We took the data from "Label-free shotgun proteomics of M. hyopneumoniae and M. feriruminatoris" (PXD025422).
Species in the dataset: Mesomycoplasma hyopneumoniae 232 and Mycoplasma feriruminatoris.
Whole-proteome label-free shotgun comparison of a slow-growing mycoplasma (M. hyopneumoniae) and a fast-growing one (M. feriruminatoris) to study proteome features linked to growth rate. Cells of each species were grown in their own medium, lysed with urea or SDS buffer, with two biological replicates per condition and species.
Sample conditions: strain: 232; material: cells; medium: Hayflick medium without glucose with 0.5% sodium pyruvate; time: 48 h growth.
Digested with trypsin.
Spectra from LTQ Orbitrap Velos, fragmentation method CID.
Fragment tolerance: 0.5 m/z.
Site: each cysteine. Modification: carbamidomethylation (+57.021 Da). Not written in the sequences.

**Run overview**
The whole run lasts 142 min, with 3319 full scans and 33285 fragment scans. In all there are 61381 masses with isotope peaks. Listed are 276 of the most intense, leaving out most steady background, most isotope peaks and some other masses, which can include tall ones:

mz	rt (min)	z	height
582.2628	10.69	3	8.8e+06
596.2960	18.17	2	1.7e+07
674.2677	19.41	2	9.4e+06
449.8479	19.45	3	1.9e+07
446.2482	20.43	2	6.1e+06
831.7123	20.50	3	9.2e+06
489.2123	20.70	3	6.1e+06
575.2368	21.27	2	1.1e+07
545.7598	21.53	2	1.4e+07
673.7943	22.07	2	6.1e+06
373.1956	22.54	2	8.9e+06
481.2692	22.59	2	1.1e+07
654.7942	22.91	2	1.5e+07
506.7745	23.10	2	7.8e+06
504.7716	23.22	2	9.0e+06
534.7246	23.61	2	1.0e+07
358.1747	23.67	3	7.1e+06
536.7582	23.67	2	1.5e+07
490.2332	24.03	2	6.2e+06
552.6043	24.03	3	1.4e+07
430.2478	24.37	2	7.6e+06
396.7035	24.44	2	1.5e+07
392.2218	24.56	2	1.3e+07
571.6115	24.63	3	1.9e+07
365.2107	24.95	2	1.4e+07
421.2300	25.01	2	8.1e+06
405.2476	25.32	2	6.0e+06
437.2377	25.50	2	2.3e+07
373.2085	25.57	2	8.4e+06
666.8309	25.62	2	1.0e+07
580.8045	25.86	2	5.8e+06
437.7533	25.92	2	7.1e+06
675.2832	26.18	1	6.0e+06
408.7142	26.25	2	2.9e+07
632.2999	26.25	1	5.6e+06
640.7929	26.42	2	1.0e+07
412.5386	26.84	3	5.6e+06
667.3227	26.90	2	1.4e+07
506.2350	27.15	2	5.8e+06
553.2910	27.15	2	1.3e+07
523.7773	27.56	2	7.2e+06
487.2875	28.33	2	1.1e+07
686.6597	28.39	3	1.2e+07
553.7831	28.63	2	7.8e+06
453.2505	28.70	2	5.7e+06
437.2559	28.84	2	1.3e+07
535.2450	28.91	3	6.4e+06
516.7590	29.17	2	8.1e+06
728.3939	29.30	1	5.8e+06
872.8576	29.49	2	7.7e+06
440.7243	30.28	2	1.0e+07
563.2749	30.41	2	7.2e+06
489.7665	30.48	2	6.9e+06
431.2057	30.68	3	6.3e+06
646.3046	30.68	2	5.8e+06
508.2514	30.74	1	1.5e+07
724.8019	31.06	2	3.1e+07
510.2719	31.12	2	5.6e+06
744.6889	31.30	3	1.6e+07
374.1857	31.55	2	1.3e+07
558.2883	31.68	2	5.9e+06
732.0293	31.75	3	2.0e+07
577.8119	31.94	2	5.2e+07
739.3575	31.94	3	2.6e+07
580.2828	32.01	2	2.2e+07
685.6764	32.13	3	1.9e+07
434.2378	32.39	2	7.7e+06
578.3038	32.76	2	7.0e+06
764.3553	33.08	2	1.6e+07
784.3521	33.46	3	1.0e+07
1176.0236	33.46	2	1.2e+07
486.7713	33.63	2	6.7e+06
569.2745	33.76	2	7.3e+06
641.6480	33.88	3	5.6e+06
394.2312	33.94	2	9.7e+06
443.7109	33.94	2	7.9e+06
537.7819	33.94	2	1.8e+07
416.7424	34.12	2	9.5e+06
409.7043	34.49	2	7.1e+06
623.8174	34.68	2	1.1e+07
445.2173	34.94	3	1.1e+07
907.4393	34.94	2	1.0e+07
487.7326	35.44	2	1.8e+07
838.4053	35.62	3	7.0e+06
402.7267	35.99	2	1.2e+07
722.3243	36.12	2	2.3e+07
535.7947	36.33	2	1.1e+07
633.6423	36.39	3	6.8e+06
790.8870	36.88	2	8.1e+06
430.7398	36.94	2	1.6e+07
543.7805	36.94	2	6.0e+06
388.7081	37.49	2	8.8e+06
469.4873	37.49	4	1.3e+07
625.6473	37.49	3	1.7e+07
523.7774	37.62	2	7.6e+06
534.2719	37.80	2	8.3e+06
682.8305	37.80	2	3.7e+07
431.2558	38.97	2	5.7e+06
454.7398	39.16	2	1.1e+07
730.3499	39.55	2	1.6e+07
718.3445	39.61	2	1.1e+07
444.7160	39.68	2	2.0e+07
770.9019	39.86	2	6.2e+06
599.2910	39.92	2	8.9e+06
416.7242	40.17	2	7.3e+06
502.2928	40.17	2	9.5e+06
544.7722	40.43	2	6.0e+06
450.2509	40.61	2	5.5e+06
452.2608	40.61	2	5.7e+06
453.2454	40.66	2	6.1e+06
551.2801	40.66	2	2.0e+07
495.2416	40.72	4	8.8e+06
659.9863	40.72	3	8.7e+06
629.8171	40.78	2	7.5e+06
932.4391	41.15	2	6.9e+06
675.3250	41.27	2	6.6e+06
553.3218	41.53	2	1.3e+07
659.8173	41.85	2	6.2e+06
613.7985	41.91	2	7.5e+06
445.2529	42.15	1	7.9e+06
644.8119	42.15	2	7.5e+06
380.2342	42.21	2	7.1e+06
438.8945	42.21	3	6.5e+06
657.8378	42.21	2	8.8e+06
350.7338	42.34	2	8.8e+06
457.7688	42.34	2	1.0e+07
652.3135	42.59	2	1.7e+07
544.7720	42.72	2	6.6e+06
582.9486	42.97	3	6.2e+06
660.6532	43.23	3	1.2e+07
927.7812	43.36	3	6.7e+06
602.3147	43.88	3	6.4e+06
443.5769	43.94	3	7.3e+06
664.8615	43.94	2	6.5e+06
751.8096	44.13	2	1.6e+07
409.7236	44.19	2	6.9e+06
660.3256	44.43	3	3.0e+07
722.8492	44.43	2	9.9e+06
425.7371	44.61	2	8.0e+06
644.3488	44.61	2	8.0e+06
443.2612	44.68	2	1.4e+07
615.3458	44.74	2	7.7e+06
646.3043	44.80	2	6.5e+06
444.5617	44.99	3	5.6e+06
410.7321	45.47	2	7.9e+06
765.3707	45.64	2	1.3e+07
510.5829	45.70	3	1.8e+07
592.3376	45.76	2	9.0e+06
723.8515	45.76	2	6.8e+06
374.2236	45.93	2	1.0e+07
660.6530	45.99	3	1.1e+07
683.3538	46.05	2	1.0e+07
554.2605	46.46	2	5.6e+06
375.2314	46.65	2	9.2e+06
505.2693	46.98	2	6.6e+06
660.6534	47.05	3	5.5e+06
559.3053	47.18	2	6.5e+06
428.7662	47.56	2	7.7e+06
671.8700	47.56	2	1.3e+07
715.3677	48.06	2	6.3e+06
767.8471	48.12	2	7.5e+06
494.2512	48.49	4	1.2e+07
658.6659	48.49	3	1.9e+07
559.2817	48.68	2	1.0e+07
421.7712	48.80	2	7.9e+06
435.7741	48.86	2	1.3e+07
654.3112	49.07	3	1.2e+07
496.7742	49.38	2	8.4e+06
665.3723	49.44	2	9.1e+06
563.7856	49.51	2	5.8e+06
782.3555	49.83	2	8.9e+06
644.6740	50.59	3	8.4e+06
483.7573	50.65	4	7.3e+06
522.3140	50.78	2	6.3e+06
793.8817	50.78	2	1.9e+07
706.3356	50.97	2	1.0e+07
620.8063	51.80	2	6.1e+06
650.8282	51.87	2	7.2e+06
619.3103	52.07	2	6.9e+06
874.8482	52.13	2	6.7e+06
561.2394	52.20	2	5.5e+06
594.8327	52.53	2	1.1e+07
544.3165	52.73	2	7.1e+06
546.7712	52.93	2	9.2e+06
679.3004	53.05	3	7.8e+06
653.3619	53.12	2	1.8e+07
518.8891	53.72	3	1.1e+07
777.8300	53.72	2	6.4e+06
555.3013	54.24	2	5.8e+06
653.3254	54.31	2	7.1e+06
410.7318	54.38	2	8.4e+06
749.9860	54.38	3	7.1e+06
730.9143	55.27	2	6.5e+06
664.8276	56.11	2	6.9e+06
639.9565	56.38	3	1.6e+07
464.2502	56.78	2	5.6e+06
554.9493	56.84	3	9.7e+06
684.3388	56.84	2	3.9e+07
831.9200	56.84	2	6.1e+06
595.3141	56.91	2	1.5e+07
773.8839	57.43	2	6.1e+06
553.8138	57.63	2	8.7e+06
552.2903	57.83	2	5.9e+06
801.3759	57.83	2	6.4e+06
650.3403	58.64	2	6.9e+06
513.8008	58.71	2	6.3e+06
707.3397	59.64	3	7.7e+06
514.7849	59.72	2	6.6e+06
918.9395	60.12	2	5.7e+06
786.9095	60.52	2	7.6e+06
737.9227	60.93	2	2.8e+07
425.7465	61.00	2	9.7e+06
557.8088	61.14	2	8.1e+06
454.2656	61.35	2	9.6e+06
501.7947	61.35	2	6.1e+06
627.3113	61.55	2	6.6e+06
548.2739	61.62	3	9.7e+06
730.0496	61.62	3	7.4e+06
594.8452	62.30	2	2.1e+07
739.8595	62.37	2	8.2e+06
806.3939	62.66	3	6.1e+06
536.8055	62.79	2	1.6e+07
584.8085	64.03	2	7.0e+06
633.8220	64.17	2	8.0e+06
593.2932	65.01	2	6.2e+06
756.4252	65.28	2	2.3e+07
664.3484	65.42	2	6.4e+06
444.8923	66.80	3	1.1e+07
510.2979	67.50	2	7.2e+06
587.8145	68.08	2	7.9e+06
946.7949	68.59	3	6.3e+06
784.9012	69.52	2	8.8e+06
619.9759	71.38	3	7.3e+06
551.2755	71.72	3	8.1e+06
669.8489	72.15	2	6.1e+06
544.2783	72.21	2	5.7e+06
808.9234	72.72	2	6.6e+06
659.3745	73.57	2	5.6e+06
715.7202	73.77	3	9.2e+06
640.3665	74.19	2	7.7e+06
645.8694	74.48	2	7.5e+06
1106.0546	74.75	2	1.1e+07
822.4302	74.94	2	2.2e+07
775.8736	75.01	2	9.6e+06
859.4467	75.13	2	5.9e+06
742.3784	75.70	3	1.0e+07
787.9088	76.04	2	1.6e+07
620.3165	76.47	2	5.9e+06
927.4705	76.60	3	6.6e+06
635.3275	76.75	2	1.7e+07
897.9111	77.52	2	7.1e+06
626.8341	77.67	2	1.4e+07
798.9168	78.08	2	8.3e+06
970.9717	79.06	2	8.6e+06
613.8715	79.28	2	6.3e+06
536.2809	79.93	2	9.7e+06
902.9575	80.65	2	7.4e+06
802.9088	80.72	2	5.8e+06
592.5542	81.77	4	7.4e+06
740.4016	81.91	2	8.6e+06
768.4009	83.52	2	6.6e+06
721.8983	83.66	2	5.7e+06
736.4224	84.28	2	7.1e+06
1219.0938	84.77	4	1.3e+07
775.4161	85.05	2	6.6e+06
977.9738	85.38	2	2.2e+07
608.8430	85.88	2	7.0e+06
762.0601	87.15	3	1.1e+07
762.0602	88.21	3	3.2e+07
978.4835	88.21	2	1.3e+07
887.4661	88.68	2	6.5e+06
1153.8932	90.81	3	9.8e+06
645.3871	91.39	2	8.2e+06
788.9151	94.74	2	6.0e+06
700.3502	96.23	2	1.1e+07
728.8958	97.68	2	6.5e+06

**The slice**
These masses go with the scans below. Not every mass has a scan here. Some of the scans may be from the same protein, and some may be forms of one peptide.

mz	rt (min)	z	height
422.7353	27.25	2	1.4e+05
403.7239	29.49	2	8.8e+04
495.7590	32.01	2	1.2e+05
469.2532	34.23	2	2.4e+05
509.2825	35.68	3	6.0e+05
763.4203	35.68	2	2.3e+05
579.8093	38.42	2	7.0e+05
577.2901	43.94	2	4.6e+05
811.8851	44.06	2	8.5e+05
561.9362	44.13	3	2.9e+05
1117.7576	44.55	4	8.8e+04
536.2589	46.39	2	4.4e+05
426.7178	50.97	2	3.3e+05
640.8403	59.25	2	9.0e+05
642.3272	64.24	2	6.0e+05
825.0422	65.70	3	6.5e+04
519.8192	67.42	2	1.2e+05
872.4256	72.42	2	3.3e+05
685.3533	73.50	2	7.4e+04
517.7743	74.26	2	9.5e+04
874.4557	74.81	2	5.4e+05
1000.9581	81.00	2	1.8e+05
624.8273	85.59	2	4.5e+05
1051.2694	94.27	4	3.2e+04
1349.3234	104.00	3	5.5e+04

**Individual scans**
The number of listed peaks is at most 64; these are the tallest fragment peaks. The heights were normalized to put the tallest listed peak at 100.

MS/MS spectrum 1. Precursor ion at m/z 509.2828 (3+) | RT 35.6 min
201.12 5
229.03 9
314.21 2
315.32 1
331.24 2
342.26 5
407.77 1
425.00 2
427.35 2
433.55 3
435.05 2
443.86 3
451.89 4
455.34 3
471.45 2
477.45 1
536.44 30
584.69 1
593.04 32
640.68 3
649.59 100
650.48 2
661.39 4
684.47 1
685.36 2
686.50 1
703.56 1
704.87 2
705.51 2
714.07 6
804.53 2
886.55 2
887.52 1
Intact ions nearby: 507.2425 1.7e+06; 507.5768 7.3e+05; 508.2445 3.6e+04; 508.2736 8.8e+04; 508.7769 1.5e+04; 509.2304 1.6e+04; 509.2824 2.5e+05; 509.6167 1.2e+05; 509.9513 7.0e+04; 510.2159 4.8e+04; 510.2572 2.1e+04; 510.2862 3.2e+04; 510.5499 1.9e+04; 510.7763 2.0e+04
Marked peaks:
a2: 201.12
b2: 229.03
b3: 342.26
y8^2+: 443.86
b4: 455.34
y10^2+: 536.44
y11^2+: 593.04
y12^2+: 649.59
y6: 661.39
y13-18^2+: 704.87
y13^2+: 714.07
Proposed peptide: VELIGKPQPSSQSR [near certain]
Protein: DUF1410 domain-containing protein (mhp447, Q600K8, Mesomycoplasma hyopneumoniae)

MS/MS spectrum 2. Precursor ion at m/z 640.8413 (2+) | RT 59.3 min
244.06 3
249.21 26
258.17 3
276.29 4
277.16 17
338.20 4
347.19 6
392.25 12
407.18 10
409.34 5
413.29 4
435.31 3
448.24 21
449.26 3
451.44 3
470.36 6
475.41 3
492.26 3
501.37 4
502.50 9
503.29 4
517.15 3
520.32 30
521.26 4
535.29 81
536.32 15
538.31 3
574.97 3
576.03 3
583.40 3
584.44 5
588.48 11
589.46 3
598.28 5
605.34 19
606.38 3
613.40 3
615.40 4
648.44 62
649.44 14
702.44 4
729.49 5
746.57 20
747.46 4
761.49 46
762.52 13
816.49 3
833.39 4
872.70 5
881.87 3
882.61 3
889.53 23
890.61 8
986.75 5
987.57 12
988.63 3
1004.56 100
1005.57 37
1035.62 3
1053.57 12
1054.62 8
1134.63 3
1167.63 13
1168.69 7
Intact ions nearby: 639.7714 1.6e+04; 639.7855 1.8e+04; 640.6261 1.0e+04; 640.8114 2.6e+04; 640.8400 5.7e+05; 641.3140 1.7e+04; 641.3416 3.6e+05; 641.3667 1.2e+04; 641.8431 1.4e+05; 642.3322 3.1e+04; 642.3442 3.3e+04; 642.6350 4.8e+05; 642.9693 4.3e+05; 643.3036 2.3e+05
Marked peaks:
a2: 249.21
y2-18: 258.17
y2: 276.29
b2: 277.16
y3: 347.19
b3: 392.25
y4: 448.24
y4 isotope: 449.26
a4: 492.26
b4: 520.32
b4 isotope: 521.26
y5: 535.29
y5 isotope: 536.32
y10^2+: 584.44
a5: 605.34
b5-18: 615.40
y6: 648.44
y6 isotope: 649.44
b6-17: 729.49
b6: 746.57
b6 isotope: 747.46
y7: 761.49
y7 isotope: 762.52
b7-17: 816.49
b7: 833.39
y8: 889.53
y8 isotope: 890.61
b9-18 or y9-17: 987.57
y9: 1004.56
b10: 1134.63
y10: 1167.63
y10 isotope: 1168.69
Proposed peptide: IYDQIISTAEK [near certain]
Protein: DUF1410 domain-containing protein (mhp447, Q600K8, Mesomycoplasma hyopneumoniae)

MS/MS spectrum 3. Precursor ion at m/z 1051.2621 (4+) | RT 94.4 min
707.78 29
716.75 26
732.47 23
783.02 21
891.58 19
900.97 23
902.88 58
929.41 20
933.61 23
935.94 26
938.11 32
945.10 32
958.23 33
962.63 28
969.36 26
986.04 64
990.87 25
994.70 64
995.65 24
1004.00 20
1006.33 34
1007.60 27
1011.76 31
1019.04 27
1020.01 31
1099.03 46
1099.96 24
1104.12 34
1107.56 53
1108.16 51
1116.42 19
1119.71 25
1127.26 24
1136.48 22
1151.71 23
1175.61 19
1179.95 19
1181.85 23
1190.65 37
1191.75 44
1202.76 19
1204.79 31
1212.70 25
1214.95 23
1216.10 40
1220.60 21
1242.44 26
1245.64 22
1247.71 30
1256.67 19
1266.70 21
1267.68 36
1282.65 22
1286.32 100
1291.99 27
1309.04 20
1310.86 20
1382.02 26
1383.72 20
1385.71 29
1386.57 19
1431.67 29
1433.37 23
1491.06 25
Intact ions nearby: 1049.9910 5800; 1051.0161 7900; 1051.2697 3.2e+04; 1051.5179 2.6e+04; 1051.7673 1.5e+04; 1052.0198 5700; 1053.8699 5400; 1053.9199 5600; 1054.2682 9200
Marked peaks:
b6: 732.47
b14^2+: 783.02
y8: 891.58
b20^2+: 1107.56
y10: 1119.71
y11: 1220.60
b26^2+: 1385.71
y27^2+: 1433.37
Proposed peptide: RDLSLFSSGPNYQVSDFATQPSPTSSPN(+0.98)TNNNFALVSLK [long shot] or RDLSLFSSGPN(+0.98)YQVSDFATQPSPTSSPNTNNNFALVSLK [long shot] or RDLSLFSSGPNYQVSDFATQPSPTSSPNTNNNFALVSLK picked at isotope +1 [long shot] or RDLSLFSSGPNYQVSDFATQPSPTSSPNTNN(+0.98)NFALVSLK [long shot]
Protein: DUF1410 domain-containing protein (mhp447, Q600K8, Mesomycoplasma hyopneumoniae), if the peptide is right

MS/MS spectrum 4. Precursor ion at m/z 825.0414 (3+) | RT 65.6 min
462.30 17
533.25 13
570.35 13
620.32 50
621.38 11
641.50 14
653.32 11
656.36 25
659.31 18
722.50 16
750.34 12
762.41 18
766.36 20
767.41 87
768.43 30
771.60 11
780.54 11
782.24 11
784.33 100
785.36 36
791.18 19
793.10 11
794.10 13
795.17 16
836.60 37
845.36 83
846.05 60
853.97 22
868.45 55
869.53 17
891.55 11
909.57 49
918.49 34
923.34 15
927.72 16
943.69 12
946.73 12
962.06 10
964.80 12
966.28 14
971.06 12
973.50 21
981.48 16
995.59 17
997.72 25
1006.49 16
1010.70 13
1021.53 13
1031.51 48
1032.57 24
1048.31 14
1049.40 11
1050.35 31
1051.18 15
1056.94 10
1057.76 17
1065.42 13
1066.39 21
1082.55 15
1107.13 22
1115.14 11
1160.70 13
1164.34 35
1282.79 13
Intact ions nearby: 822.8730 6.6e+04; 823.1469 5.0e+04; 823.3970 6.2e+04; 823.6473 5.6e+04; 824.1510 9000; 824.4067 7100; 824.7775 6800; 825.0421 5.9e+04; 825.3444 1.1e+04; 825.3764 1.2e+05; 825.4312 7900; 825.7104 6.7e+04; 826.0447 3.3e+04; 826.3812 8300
Marked peaks:
y4: 462.30
y5: 533.25
y6: 620.32
y6 isotope: 621.38
b6: 656.36
y7-17: 750.34
b7-18: 766.36
y7: 767.41
y7 isotope: 768.43
b7: 784.33
b7 isotope: 785.36
y16^2+: 845.36
b16^2+: 853.97
y8: 868.45
y8 isotope: 869.53
y17^2+: 909.57
b17-18^2+: 918.49
b18-18^2+: 962.06
b18^2+: 971.06
y18^2+: 973.50
b9: 995.59
b19^2+: 1006.49
y9: 1031.51
y9 isotope: 1032.57
b20^2+: 1050.35
b10: 1082.55
y10: 1160.70
b22^2+: 1164.34
Proposed peptide: DQVGQQQPNSSSGEYTFSASDLK [near certain]
Protein: DUF1410 domain-containing protein (mhp447, Q600K8, Mesomycoplasma hyopneumoniae)

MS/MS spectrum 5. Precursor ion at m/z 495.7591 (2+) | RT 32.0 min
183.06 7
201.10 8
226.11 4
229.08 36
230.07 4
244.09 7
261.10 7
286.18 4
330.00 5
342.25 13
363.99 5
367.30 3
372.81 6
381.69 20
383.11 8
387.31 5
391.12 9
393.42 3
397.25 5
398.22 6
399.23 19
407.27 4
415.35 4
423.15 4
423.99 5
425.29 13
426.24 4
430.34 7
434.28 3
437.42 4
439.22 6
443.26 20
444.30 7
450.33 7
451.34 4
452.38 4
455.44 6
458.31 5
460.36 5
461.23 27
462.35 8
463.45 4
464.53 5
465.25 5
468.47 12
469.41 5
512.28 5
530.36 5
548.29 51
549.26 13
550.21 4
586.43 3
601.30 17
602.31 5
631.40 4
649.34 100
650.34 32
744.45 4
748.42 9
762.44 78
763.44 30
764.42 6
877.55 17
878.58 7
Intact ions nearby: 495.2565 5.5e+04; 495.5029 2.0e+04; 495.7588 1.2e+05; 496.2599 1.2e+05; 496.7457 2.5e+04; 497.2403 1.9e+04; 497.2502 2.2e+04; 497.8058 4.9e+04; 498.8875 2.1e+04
Marked peaks:
a2: 201.10
b2: 229.08
b3: 342.25
y7^2+: 381.69
y3-17: 387.31
b4-18: 425.29
b4-18 isotope: 426.24
b4: 443.26
y4: 461.23
y4 isotope: 462.35
b5-18: 512.28
y5: 548.29
y5 isotope: 549.26
y6-18: 631.40
y6: 649.34
y6 isotope: 650.34
y7-18: 744.45
y7: 762.44
y7 isotope: 763.44
y8: 877.55
y8 isotope: 878.58
Proposed peptide: IDITSGQEK [near certain]
Protein: DUF1410 domain-containing protein (mhp447, Q600K8, Mesomycoplasma hyopneumoniae)

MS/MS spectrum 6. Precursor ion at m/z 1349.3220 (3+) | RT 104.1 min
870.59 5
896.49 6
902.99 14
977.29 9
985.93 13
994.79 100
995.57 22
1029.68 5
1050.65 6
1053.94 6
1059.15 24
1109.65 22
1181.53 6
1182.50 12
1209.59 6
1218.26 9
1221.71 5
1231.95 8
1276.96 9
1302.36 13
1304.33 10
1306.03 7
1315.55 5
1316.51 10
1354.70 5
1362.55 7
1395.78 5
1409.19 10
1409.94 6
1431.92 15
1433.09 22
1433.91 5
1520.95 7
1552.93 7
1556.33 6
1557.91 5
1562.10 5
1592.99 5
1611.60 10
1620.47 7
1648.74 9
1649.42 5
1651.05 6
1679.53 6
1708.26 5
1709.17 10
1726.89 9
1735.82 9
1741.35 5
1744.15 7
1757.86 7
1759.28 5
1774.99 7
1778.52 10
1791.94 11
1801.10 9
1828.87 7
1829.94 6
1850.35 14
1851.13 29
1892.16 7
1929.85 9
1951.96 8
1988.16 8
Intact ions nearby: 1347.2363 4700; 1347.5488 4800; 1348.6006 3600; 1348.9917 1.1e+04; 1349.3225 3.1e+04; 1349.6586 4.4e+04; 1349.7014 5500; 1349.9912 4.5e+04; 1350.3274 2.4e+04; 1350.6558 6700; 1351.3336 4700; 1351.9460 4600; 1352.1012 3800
Marked peaks:
y17^2+: 902.99
y19^2+: 994.79
b19^2+: 1029.68
y20^2+: 1059.15
y21^2+: 1109.65
b11: 1181.53
y11: 1221.71
y27^2+: 1433.09
b29^2+: 1520.95
y30^2+: 1620.47
y31^2+: 1648.74
b32^2+: 1709.17
y33-18^2+: 1726.89
y33^2+: 1735.82
b16: 1757.86
b34-18^2+: 1791.94
b34^2+: 1801.10
b17: 1828.87
b17 isotope: 1829.94
b35^2+: 1850.35
b18: 1929.85
Proposed peptide: DLSLFSSGPNYQVSDFATQPSPTSSPNTNN(+0.98)NFALVSLK [long shot] or DLSLFSSGPNYQVSDFATQPSPTSSPNTNNN(+0.98)FALVSLK [long shot] or DLSLFSSGPNYQVSDFATQPSPTSSPNTN(+0.98)NNFALVSLK [long shot] or DLSLFSSGPNYQVSDFATQPSPTSSPN(+0.98)TNNNFALVSLK [long shot]
Protein: DUF1410 domain-containing protein (mhp447, Q600K8, Mesomycoplasma hyopneumoniae)

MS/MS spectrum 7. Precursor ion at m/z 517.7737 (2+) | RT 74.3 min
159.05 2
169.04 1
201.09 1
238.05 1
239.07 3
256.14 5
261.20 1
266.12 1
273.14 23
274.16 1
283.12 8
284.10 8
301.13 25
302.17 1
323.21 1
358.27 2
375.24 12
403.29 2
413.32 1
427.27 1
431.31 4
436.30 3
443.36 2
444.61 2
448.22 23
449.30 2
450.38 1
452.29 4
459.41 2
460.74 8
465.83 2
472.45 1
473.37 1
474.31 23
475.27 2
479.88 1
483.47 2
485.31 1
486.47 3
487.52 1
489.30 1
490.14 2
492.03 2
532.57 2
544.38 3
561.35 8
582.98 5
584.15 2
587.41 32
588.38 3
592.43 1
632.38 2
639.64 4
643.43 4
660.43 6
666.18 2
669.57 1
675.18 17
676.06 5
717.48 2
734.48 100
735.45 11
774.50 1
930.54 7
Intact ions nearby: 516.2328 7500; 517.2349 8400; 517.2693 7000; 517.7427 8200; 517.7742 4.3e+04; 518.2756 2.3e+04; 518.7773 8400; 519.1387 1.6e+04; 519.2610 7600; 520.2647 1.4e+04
Marked peaks:
a2: 273.14
b2-18: 283.12
b2-17: 284.10
b2: 301.13
y3: 375.24
b3-17: 431.31
b3: 448.22
b3 isotope: 449.30
y7^2+: 460.74
y4: 474.31
y4 isotope: 475.27
b4-17: 544.38
b4: 561.35
y5: 587.41
y5 isotope: 588.38
b5-17: 643.43
b5: 660.43
y6: 734.48
y6 isotope: 735.45
Proposed peptide: NWFLVNNK [near certain]
Protein: DUF1410 domain-containing protein (mhp447, Q600K8, Mesomycoplasma hyopneumoniae)

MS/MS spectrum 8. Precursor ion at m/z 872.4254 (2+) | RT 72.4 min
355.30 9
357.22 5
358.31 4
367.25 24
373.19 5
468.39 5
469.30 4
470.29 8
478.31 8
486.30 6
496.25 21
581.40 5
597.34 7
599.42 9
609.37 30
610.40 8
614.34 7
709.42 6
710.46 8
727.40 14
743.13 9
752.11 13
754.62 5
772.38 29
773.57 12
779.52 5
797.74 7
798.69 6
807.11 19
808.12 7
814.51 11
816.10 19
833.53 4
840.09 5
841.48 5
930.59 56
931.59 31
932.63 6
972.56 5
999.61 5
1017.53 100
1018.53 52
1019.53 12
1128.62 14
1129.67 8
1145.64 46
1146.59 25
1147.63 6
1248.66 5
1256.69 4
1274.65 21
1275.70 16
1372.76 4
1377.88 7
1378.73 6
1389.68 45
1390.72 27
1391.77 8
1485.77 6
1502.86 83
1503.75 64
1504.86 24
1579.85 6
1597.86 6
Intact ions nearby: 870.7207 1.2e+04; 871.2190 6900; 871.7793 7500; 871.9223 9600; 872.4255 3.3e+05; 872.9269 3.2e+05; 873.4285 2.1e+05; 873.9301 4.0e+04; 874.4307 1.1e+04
Marked peaks:
b3: 355.30
y3: 367.25
b4: 470.29
y4-18: 478.31
y4: 496.25
b5-18: 581.40
b5: 599.42
y5: 609.37
y5 isotope: 610.40
b6-18: 709.42
b6-17: 710.46
b6: 727.40
y13-18^2+: 743.13
y13^2+: 752.11
y6: 772.38
y6 isotope: 773.57
y14-18^2+: 807.11
b7: 814.51
y14^2+: 816.10
y7-18: 841.48
y8: 930.59
y8 isotope: 931.59
b9: 972.56
y9-18: 999.61
y9: 1017.53
y9 isotope: 1018.53
y10-17: 1128.62
y10-17 isotope: 1129.67
y10: 1145.64
y10 isotope: 1146.59
b11: 1248.66
y11-18: 1256.69
y11: 1274.65
y11 isotope: 1275.70
y12-17: 1372.76
y12: 1389.68
y12 isotope: 1390.72
y13-17: 1485.77
y13: 1502.86
y13 isotope: 1503.75
b14-18: 1579.85
b14: 1597.86
Proposed peptide: IQLDEQSASYLEGYK [near certain]
Protein: DUF1410 domain-containing protein (mhp447, Q600K8, Mesomycoplasma hyopneumoniae)

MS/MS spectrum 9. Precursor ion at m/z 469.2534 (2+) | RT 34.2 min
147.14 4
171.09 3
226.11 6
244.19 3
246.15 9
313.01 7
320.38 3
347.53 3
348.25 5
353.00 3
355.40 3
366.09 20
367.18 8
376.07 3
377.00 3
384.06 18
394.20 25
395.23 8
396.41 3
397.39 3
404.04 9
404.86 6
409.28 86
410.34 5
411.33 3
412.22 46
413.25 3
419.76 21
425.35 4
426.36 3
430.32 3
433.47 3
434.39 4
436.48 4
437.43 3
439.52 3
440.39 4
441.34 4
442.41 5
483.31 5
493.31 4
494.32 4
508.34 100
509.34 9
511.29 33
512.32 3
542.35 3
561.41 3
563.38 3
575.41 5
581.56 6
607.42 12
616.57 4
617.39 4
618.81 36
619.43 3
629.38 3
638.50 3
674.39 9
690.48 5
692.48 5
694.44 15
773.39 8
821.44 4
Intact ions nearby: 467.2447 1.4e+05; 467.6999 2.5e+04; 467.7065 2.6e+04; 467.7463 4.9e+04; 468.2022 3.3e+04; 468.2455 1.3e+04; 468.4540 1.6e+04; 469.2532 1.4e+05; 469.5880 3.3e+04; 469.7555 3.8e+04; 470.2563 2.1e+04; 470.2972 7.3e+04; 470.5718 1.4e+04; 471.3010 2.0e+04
Marked peaks:
y1: 147.14
b2-18: 226.11
b2: 244.19
y2: 246.15
y3: 409.28
y3 isotope: 410.34
b4-18: 412.22
b4: 430.32
y4: 508.34
y4 isotope: 509.34
b5-18: 511.29
y5: 607.42
b6-18: 674.39
b6: 692.48
y6: 694.44
b7-18: 773.39
Proposed peptide: ENSVVYVK [near certain]
Protein: DUF1410 domain-containing protein (mhp447, Q600K8, Mesomycoplasma hyopneumoniae)

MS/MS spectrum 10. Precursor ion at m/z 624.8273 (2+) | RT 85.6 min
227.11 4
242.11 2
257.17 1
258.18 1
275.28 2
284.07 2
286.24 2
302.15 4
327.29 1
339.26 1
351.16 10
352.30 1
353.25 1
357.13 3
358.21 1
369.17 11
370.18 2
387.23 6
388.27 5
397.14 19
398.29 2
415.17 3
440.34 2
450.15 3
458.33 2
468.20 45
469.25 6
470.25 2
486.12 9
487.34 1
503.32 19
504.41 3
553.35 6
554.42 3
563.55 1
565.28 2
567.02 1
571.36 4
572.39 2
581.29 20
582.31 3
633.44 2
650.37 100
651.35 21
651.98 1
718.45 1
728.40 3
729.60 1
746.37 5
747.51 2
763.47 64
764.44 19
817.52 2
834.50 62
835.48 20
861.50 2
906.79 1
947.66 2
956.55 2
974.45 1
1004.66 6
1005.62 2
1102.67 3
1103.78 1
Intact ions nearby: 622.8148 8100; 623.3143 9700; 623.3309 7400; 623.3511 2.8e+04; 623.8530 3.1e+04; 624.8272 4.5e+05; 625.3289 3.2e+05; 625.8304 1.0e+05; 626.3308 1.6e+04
Marked peaks:
b2-18: 227.11
b3-18: 284.07
b3: 302.15
a4: 387.23
y3: 388.27
b4-18: 397.14
b4-18 isotope: 398.29
b4: 415.17
a5: 458.33
b5-18: 468.20
b5: 486.12
y4: 503.32
y4 isotope: 504.41
a6: 571.36
b6-18: 581.29
b6-18 isotope: 582.31
y5-17: 633.44
y5: 650.37
y5 isotope: 651.35
b7-18: 728.40
b7-18 isotope: 729.60
b7: 746.37
b7 isotope: 747.51
y6: 763.47
y6 isotope: 764.44
y7: 834.50
y7 isotope: 835.48
y8: 947.66
b9-18: 956.55
y9: 1004.66
y9 isotope: 1005.62
Proposed peptide: EDGLAIFDIQK [near certain]
Protein: DUF1410 domain-containing protein (mhp447, Q600K8, Mesomycoplasma hyopneumoniae)

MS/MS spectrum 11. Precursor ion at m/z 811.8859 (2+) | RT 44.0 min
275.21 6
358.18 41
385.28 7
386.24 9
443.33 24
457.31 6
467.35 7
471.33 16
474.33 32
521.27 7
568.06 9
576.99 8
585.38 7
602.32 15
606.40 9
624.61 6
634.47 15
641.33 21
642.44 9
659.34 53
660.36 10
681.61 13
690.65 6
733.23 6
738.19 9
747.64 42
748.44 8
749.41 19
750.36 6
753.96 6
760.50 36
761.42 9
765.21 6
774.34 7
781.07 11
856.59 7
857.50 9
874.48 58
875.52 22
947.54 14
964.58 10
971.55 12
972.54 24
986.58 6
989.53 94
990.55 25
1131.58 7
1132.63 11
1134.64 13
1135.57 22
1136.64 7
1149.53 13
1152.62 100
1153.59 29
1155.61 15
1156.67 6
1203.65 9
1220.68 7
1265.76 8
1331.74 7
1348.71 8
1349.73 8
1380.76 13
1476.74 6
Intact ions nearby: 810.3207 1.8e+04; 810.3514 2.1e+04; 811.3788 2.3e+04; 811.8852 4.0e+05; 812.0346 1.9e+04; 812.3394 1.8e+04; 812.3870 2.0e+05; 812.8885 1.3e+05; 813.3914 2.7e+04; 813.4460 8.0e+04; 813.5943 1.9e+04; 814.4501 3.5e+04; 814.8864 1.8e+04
Marked peaks:
y2: 275.21
b3: 358.18
y3-18: 385.28
y3-17: 386.24
a4: 443.33
y4-17: 457.31
b4: 471.33
y4: 474.33
y10-18^2+: 568.06
y10^2+: 576.99
y5-17: 585.38
y5: 602.32
a5: 606.40
b5: 634.47
y6-18: 641.33
y6-18 isotope: 642.44
y6: 659.34
y6 isotope: 660.36
b6: 749.41
b6 isotope: 750.36
y7: 760.50
y7 isotope: 761.42
y8-18: 856.59
y8-17: 857.50
y8: 874.48
y8 isotope: 875.52
b8-17: 947.54
b8: 964.58
y9-18: 971.55
y9-17: 972.54
y9: 989.53
y9 isotope: 990.55
b10-18: 1131.58
b10-17: 1132.63
y10-18: 1134.64
y10-17: 1135.57
y10-17 isotope: 1136.64
b10: 1149.53
y10: 1152.62
y10 isotope: 1153.59
b11-17: 1203.65
b11: 1220.68
y11: 1265.76
b12-17: 1331.74
b12: 1348.71
y12: 1380.76
b13: 1476.74
Proposed peptide: LEDIYDNTGQAQQK [near certain]
Protein: DUF1410 domain-containing protein (mhp447, Q600K8, Mesomycoplasma hyopneumoniae)

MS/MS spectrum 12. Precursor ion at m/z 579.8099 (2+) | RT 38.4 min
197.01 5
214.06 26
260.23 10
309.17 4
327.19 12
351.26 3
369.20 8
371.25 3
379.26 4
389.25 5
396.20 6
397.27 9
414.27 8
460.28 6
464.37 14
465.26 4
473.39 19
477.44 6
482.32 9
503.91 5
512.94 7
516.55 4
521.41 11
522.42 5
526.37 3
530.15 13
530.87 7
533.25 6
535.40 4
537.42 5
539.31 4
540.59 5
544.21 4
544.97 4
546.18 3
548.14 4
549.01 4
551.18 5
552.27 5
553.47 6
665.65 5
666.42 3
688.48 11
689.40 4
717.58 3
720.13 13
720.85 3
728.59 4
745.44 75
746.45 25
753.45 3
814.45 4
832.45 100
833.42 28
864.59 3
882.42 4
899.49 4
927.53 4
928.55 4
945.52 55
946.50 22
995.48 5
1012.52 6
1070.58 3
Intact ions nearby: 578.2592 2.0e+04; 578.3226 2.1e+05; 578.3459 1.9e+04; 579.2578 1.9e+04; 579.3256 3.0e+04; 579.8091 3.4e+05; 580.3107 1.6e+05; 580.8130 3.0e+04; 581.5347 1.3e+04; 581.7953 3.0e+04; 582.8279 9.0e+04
Marked peaks:
b2: 214.06
y2: 260.23
b3-18: 309.17
b3: 327.19
y3-18: 371.25
y3: 389.25
b4-18: 396.20
b4-17: 397.27
b4: 414.27
y4: 460.28
y9-18^2+: 464.37
y9^2+: 473.39
y10-18^2+: 521.41
y10^2+: 530.15
y6: 688.48
y6 isotope: 689.40
y7: 745.44
y7 isotope: 746.45
b8-17: 753.45
y8-18: 814.45
y8: 832.45
y8 isotope: 833.42
b9-17: 882.42
b9: 899.49
y9-18: 927.53
y9: 945.52
y9 isotope: 946.50
b10-17: 995.48
b10: 1012.52
Proposed peptide: VNLSGNNAEIK [near certain]
Protein: DUF1410 domain-containing protein (mhp447, Q600K8, Mesomycoplasma hyopneumoniae)

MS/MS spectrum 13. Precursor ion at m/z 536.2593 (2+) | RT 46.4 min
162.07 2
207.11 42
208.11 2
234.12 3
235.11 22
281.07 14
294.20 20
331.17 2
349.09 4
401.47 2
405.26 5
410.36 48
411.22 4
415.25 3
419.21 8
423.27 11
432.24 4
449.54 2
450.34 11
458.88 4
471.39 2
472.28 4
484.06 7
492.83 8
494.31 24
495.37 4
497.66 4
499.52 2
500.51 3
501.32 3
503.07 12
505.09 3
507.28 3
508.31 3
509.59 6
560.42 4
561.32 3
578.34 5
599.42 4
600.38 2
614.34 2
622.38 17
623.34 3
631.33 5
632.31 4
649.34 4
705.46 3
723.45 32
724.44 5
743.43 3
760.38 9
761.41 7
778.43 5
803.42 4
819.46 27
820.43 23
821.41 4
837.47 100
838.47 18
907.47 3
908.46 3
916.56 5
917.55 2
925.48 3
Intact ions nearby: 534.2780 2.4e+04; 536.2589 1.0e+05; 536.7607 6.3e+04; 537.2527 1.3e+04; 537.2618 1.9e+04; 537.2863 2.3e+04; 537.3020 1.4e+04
Marked peaks:
a2: 207.11
b2: 235.11
y2: 294.20
b3-18: 331.17
y3-18: 405.26
y7-18^2+: 410.36
y3: 423.27
b4-18: 432.24
b4: 450.34
y8^2+: 492.83
y4: 494.31
y4 isotope: 495.37
b5: 578.34
y5: 622.38
y5 isotope: 623.34
b6-18: 631.33
b6: 649.34
y6-18: 705.46
y6: 723.45
y6 isotope: 724.44
b7-18: 760.38
b7: 778.43
y7-18: 819.46
y7: 837.47
y7 isotope: 838.47
b8-18: 907.47
b8-17: 908.46
b8: 925.48
Proposed peptide: SFNTQAEFK [near certain]
Protein: DUF1410 domain-containing protein (mhp447, Q600K8, Mesomycoplasma hyopneumoniae)

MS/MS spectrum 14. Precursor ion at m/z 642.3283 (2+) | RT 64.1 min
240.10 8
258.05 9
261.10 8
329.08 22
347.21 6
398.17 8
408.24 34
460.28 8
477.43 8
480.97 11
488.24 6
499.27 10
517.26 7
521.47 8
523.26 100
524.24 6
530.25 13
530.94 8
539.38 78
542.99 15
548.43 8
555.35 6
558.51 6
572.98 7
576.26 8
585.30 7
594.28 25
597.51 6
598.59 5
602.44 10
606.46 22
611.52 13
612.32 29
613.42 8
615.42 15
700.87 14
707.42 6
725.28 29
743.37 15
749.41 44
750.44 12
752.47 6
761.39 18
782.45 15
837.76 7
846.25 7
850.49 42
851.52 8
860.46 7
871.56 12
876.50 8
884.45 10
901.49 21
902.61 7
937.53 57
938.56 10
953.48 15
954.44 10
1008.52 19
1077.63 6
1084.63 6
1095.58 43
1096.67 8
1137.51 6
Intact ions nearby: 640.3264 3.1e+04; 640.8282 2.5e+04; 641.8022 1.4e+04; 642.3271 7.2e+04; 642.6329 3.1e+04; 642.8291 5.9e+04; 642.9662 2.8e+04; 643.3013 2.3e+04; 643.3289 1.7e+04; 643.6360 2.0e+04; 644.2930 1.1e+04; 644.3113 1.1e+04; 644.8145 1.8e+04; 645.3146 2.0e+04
Marked peaks:
b3-18: 258.05
y2: 261.10
b4-18: 329.08
b4: 347.21
y3: 408.24
y8-18^2+: 460.28
b6-18: 517.26
y4: 523.26
y4 isotope: 524.24
y10-18^2+: 539.38
y10^2+: 548.43
b8-18: 743.37
y6: 749.41
y6 isotope: 750.44
b8: 761.39
y7: 850.49
y7 isotope: 851.52
b9: 876.50
y8: 937.53
y8 isotope: 938.56
y9: 1008.52
y10-18: 1077.63
y10: 1095.58
y10 isotope: 1096.67
b11: 1137.51
Proposed peptide: STSASTLIDFNK [near certain]
Protein: DUF1410 domain-containing protein (mhp447, Q600K8, Mesomycoplasma hyopneumoniae)

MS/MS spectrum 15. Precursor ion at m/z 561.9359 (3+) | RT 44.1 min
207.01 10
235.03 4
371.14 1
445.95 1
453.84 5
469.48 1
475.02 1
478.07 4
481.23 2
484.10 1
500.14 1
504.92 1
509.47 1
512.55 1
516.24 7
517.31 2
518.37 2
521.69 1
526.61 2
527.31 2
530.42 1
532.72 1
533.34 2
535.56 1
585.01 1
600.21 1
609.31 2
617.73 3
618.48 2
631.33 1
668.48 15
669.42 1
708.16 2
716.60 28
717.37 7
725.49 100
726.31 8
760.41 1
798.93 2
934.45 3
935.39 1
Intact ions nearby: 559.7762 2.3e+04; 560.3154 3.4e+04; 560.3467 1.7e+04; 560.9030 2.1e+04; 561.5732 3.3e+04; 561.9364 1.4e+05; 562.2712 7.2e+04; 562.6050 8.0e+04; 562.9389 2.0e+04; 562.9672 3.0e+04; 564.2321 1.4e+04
Marked peaks:
a2: 207.01
b2: 235.03
y8^2+: 453.84
y5: 516.24
y5 isotope: 517.31
y11^2+: 617.73
y12^2+: 668.48
y13^2+: 725.49
y14^2+: 798.93
Proposed peptide: SFNTQAEFKDPQGSK [near certain]
Protein: DUF1410 domain-containing protein (mhp447, Q600K8, Mesomycoplasma hyopneumoniae)

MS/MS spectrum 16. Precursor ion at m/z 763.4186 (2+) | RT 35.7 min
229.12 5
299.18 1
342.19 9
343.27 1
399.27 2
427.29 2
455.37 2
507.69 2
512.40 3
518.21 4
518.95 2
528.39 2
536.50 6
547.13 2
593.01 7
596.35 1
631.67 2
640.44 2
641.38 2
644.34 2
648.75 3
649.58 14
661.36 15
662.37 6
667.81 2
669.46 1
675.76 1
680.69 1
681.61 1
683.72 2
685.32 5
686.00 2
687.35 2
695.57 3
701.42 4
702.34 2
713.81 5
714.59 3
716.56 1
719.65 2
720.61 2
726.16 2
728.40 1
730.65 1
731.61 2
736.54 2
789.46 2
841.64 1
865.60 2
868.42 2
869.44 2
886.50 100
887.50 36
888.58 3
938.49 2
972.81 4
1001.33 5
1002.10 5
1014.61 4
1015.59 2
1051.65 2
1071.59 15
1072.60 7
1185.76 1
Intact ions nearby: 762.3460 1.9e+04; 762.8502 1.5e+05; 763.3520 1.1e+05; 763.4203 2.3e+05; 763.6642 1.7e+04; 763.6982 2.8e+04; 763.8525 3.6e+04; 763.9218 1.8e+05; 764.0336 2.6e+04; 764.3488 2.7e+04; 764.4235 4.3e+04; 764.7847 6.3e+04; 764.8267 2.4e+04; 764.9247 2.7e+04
Same neutral mass as scan 1, at another charge and at about the same time. The peaks in common include that scan's b2, b3, b4, y6, y10^2+, y11^2+ and y12^2+.
Marked peaks:
b2: 229.12
b3: 342.19
a4: 427.29
b4: 455.37
b5: 512.40
y10^2+: 536.50
y11^2+: 593.01
b6: 640.44
y12^2+: 649.58
y6: 661.36
y6 isotope: 662.37
b7-17: 720.61
b8: 865.60
y8-18: 868.42
y8: 886.50
y8 isotope: 887.50
y9: 1014.61
y9 isotope: 1015.59
y10: 1071.59
y10 isotope: 1072.60
Proposed peptide: VELIGKPQPSSQSR [near certain]
Protein: DUF1410 domain-containing protein (mhp447, Q600K8, Mesomycoplasma hyopneumoniae)

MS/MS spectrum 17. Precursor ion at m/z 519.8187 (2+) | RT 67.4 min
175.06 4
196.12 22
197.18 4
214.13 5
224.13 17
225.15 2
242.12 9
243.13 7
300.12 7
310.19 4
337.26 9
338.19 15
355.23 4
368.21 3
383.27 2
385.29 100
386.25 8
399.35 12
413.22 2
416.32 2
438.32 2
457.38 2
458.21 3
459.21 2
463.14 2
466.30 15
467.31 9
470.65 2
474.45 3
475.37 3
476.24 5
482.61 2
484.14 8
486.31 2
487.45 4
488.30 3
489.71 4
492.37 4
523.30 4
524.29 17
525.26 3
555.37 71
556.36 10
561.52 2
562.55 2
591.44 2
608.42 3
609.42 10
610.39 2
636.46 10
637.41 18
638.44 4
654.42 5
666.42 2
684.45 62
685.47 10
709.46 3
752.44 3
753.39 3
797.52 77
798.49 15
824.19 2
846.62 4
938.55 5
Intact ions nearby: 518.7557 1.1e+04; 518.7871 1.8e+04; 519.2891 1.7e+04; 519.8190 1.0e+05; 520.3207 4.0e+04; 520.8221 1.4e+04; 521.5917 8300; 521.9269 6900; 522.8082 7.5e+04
Marked peaks:
y1: 175.06
a2: 214.13
b2-18: 224.13
b2: 242.12
b3-18: 337.26
b3-17: 338.19
b3: 355.23
y3-17: 368.21
y3: 385.29
y3 isotope: 386.25
y7^2+: 399.35
b4-18: 466.30
b5-18: 523.30
b5-17: 524.29
b5-17 isotope: 525.26
y5: 555.37
y5 isotope: 556.36
b6-18: 636.46
b6-17: 637.41
b6-17 isotope: 638.44
b6: 654.42
y6-18: 666.42
y6: 684.45
y6 isotope: 685.47
y7: 797.52
y7 isotope: 798.49
b8-18: 846.62
Proposed peptide: QIIEGIPIR [near certain]
Protein: DUF1410 domain-containing protein (mhp447, Q600K8, Mesomycoplasma hyopneumoniae)

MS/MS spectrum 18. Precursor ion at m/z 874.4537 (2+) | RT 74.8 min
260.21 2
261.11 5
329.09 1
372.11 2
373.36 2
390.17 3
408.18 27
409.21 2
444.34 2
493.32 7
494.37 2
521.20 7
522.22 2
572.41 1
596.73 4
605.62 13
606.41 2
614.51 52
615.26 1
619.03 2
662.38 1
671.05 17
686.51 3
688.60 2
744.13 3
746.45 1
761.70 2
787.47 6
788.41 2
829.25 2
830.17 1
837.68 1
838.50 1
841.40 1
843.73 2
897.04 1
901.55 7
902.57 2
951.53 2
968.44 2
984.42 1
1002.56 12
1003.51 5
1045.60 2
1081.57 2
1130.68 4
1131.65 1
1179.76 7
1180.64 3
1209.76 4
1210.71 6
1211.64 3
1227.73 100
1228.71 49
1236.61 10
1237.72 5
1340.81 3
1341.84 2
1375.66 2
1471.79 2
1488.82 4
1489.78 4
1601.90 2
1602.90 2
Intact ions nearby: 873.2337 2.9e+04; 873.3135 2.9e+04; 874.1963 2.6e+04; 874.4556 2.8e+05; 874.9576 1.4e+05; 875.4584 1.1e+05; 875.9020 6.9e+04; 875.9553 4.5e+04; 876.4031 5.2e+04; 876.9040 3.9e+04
Marked peaks:
y2: 260.21
b2: 261.11
b3-18: 390.17
b3: 408.18
b3 isotope: 409.21
y4: 444.34
a4: 493.32
b4: 521.20
b4 isotope: 522.22
y5: 572.41
y11-18^2+: 605.62
y11^2+: 614.51
y12^2+: 671.05
y6: 686.51
y7: 787.47
y7 isotope: 788.41
y8: 901.55
y8 isotope: 902.57
y9: 1002.56
y9 isotope: 1003.51
y10: 1130.68
y10 isotope: 1131.65
y11-18: 1209.76
y11-17: 1210.71
y11-17 isotope: 1211.64
y11: 1227.73
y11 isotope: 1228.71
y12: 1340.81
y12 isotope: 1341.84
b12: 1375.66
b13-17: 1471.79
b13: 1488.82
b13 isotope: 1489.78
Proposed peptide: MEFLPQTNTNQAIIK [near certain]
Protein: DUF1410 domain-containing protein (mhp447, Q600K8, Mesomycoplasma hyopneumoniae)

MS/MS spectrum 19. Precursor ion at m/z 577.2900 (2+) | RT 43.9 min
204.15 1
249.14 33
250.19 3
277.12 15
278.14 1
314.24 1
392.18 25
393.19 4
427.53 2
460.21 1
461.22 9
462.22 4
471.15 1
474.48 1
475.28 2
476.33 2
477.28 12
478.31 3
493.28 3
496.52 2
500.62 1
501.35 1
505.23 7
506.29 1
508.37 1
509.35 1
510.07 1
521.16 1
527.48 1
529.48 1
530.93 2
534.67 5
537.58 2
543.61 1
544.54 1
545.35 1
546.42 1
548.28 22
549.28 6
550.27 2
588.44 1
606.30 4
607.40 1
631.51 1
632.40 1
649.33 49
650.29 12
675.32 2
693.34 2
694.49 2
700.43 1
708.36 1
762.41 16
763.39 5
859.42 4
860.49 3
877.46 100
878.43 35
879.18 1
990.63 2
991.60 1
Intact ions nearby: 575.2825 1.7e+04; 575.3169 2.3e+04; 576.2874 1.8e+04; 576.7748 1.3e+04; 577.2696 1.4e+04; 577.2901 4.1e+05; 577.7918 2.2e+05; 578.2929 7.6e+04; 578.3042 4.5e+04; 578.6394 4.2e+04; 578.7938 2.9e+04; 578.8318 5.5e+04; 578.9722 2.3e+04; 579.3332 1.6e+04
Compared with scan 5, this peptide measures about 163.06 Da heavier. The peaks in common include that scan's y4, y5, y6, y7 and y8. Shifted by that mass: scan 5's b2 to 392.18 (b3 here), b3 to 505.23 (b4 here), b4 to 606.30 (b5 here).
Marked peaks:
a2: 249.14
b2: 277.12
b3: 392.18
b3 isotope: 393.19
y4: 461.22
a4: 477.28
b4: 505.23
b4 isotope: 506.29
y5: 548.28
y5 isotope: 549.28
b5: 606.30
b5 isotope: 607.40
y6: 649.33
y6 isotope: 650.29
b6-18: 675.32
b6: 693.34
y7: 762.41
y7 isotope: 763.39
y8-18: 859.42
y8: 877.46
Proposed peptide: YIDITSGQEK [near certain]
Protein: DUF1410 domain-containing protein (mhp447, Q600K8, Mesomycoplasma hyopneumoniae)

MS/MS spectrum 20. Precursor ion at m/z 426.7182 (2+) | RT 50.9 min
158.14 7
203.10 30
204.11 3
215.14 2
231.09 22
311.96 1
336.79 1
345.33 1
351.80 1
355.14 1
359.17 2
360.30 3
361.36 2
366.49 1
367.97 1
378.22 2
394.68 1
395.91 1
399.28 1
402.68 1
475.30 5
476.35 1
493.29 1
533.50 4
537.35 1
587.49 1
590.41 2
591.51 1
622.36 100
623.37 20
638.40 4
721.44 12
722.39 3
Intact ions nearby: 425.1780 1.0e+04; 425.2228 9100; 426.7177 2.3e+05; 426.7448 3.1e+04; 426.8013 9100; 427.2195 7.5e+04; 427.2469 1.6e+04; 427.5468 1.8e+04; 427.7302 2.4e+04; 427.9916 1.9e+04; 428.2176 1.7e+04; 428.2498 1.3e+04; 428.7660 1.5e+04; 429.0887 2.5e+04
Marked peaks:
a2: 203.10
b2: 231.09
b3: 378.22
y5: 622.36
y5 isotope: 623.37
y6: 721.44
y6 isotope: 722.39
Proposed peptide: MVFDVNK [near certain]
Protein: DUF1410 domain-containing protein (mhp447, Q600K8, Mesomycoplasma hyopneumoniae)

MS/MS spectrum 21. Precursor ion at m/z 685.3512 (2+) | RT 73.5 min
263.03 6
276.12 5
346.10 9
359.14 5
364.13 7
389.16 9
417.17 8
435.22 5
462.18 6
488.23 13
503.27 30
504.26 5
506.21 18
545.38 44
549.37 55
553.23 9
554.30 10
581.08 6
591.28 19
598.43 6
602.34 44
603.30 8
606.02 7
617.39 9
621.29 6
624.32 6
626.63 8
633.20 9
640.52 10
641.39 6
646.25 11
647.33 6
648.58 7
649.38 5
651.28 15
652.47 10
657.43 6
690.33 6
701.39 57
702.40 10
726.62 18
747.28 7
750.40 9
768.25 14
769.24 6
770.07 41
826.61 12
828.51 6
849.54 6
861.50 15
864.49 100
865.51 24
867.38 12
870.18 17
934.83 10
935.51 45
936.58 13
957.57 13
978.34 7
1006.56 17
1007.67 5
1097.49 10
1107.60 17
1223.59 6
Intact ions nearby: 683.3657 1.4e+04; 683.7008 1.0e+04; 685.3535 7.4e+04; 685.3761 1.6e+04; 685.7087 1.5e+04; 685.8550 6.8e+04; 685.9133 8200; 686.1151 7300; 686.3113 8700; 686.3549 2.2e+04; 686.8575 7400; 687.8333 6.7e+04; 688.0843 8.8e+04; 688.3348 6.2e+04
Marked peaks:
b2: 263.03
y2: 276.12
b3-18: 346.10
b3: 364.13
y3: 389.16
b4-18: 417.17
b4: 435.22
b5-18: 488.23
y4: 503.27
y4 isotope: 504.26
b5: 506.21
y10-18^2+: 545.38
y10^2+: 554.30
y5: 602.34
y5 isotope: 603.30
b6-18: 651.28
y6: 701.39
y6 isotope: 702.40
b7-18: 750.40
b7: 768.25
b7 isotope: 769.24
b8-18: 849.54
y7: 864.49
y7 isotope: 865.51
b8: 867.38
y8: 935.51
y8 isotope: 936.58
y9: 1006.56
y9 isotope: 1007.67
y10: 1107.60
b11: 1223.59
Proposed peptide: FDTAAYVVNIEK [near certain]
Protein: DUF1410 domain-containing protein (mhp447, Q600K8, Mesomycoplasma hyopneumoniae)

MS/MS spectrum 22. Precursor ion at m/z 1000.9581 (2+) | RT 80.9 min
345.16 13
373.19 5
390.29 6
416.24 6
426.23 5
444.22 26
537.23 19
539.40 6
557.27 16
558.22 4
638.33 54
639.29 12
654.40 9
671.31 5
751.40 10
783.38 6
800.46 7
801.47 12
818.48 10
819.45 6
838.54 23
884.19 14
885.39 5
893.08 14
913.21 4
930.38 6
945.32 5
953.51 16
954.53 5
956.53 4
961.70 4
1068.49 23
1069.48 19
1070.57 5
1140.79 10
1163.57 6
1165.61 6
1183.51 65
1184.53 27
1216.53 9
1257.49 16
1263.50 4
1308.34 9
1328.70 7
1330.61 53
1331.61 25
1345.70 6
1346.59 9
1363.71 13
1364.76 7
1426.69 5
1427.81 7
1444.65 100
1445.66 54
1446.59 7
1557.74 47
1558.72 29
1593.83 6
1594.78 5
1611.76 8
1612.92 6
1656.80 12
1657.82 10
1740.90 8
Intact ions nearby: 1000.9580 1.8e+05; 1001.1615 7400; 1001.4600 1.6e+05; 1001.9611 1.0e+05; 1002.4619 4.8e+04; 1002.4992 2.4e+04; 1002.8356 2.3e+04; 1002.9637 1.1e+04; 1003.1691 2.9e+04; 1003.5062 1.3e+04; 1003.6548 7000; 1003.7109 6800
Marked peaks:
b3: 345.16
y3-17: 373.19
y3: 390.29
a4: 416.24
b4-18: 426.23
b4: 444.22
y4: 537.23
b5-18: 539.40
b5: 557.27
b5 isotope: 558.22
y5: 638.33
y5 isotope: 639.29
b6-17: 654.40
b6: 671.31
y6: 751.40
b7-18: 800.46
b7-17: 801.47
b7: 818.48
b7 isotope: 819.45
y7: 838.54
y15^2+: 893.08
y8: 953.51
y8 isotope: 954.53
y9: 1068.49
y9 isotope: 1069.48
b10: 1163.57
y10-18: 1165.61
y10: 1183.51
y10 isotope: 1184.53
y11: 1330.61
y11 isotope: 1331.61
b12-18: 1345.70
b12-17: 1346.59
b12: 1363.71
b12 isotope: 1364.76
y12-18: 1426.69
y12: 1444.65
y12 isotope: 1445.66
y13: 1557.74
y13 isotope: 1558.72
b14-18: 1593.83
b14: 1611.76
b14 isotope: 1612.92
y14: 1656.80
y14 isotope: 1657.82
Proposed peptide: SEQVINFDDDSITFQDK [near certain]
Protein: DUF1410 domain-containing protein (mhp447, Q600K8, Mesomycoplasma hyopneumoniae)

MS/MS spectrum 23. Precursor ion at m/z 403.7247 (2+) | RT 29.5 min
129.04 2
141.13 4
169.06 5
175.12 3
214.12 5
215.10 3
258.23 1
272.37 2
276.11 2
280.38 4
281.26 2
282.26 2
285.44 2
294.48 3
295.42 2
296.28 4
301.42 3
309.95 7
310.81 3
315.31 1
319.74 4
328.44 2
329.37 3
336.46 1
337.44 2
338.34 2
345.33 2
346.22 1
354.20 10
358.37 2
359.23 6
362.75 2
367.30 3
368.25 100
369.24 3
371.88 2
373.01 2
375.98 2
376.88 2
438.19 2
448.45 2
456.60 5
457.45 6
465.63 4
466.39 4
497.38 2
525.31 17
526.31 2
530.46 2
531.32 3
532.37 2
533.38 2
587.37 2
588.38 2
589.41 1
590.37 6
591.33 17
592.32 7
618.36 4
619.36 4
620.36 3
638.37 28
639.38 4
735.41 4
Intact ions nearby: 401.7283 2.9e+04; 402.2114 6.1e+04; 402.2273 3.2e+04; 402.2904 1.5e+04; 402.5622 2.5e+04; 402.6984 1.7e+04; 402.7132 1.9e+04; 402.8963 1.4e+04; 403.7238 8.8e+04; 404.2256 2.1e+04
Marked peaks:
a2: 141.13
b2: 169.06
y6^2+: 368.25
b4: 369.24
y4: 525.31
y4 isotope: 526.31
y5: 638.37
y5 isotope: 639.38
y6: 735.41
Proposed peptide: APLSQYK [near certain]
Protein: DUF1410 domain-containing protein (mhp447, Q600K8, Mesomycoplasma hyopneumoniae)

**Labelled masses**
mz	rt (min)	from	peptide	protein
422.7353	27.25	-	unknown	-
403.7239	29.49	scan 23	APLSQYK	mhp447
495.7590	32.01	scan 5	IDITSGQEK	mhp447
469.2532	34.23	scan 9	ENSVVYVK	mhp447
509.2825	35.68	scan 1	VELIGKPQPSSQSR	mhp447
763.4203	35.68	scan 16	VELIGKPQPSSQSR	mhp447
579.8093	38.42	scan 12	VNLSGNNAEIK	mhp447
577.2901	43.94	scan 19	YIDITSGQEK	mhp447
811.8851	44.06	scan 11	LEDIYDNTGQAQQK	mhp447
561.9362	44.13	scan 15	SFNTQAEFKDPQGSK	mhp447
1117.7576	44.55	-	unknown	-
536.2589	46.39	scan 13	SFNTQAEFK	mhp447
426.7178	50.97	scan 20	MVFDVNK	mhp447
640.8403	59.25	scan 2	IYDQIISTAEK	mhp447
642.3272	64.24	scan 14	STSASTLIDFNK	mhp447
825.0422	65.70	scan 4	DQVGQQQPNSSSGEYTFSASDLK	mhp447
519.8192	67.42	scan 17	QIIEGIPIR	mhp447
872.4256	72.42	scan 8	IQLDEQSASYLEGYK	mhp447
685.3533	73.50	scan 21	FDTAAYVVNIEK	mhp447
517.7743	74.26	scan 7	NWFLVNNK	mhp447
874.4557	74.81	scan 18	MEFLPQTNTNQAIIK	mhp447
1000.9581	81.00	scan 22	SEQVINFDDDSITFQDK	mhp447
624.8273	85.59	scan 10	EDGLAIFDIQK	mhp447
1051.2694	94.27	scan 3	RDLSLFSSGPNYQVSDFATQPSPTSSPN(+0.98)TNNNFALVSLK (only a guess)	mhp447, if the peptide is right
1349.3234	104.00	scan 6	DLSLFSSGPNYQVSDFATQPSPTSSPNTNN(+0.98)NFALVSLK (site uncertain)	mhp447

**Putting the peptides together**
- Scans 1, 2, 4, 5, 6, 7, 8, 9, 10, 11, 12, 13, 14, 15, 16, 17, 18, 19, 20, 21, 22 and 23: 21 peptides of DUF1410 domain-containing protein (mhp447, Q600K8, Mesomycoplasma hyopneumoniae). These scans cover residues 1840-1854, 1880-1890, 1908-1922, 1957-1994, 1996-2002, 2012-2034, 2057-2066, 2072-2094, 2112-2128, 2150-2172, 2206-2219, 2275-2288, 2292-2318 and 2326-2345 of its 3969 residues. Scan 3 may belong here too.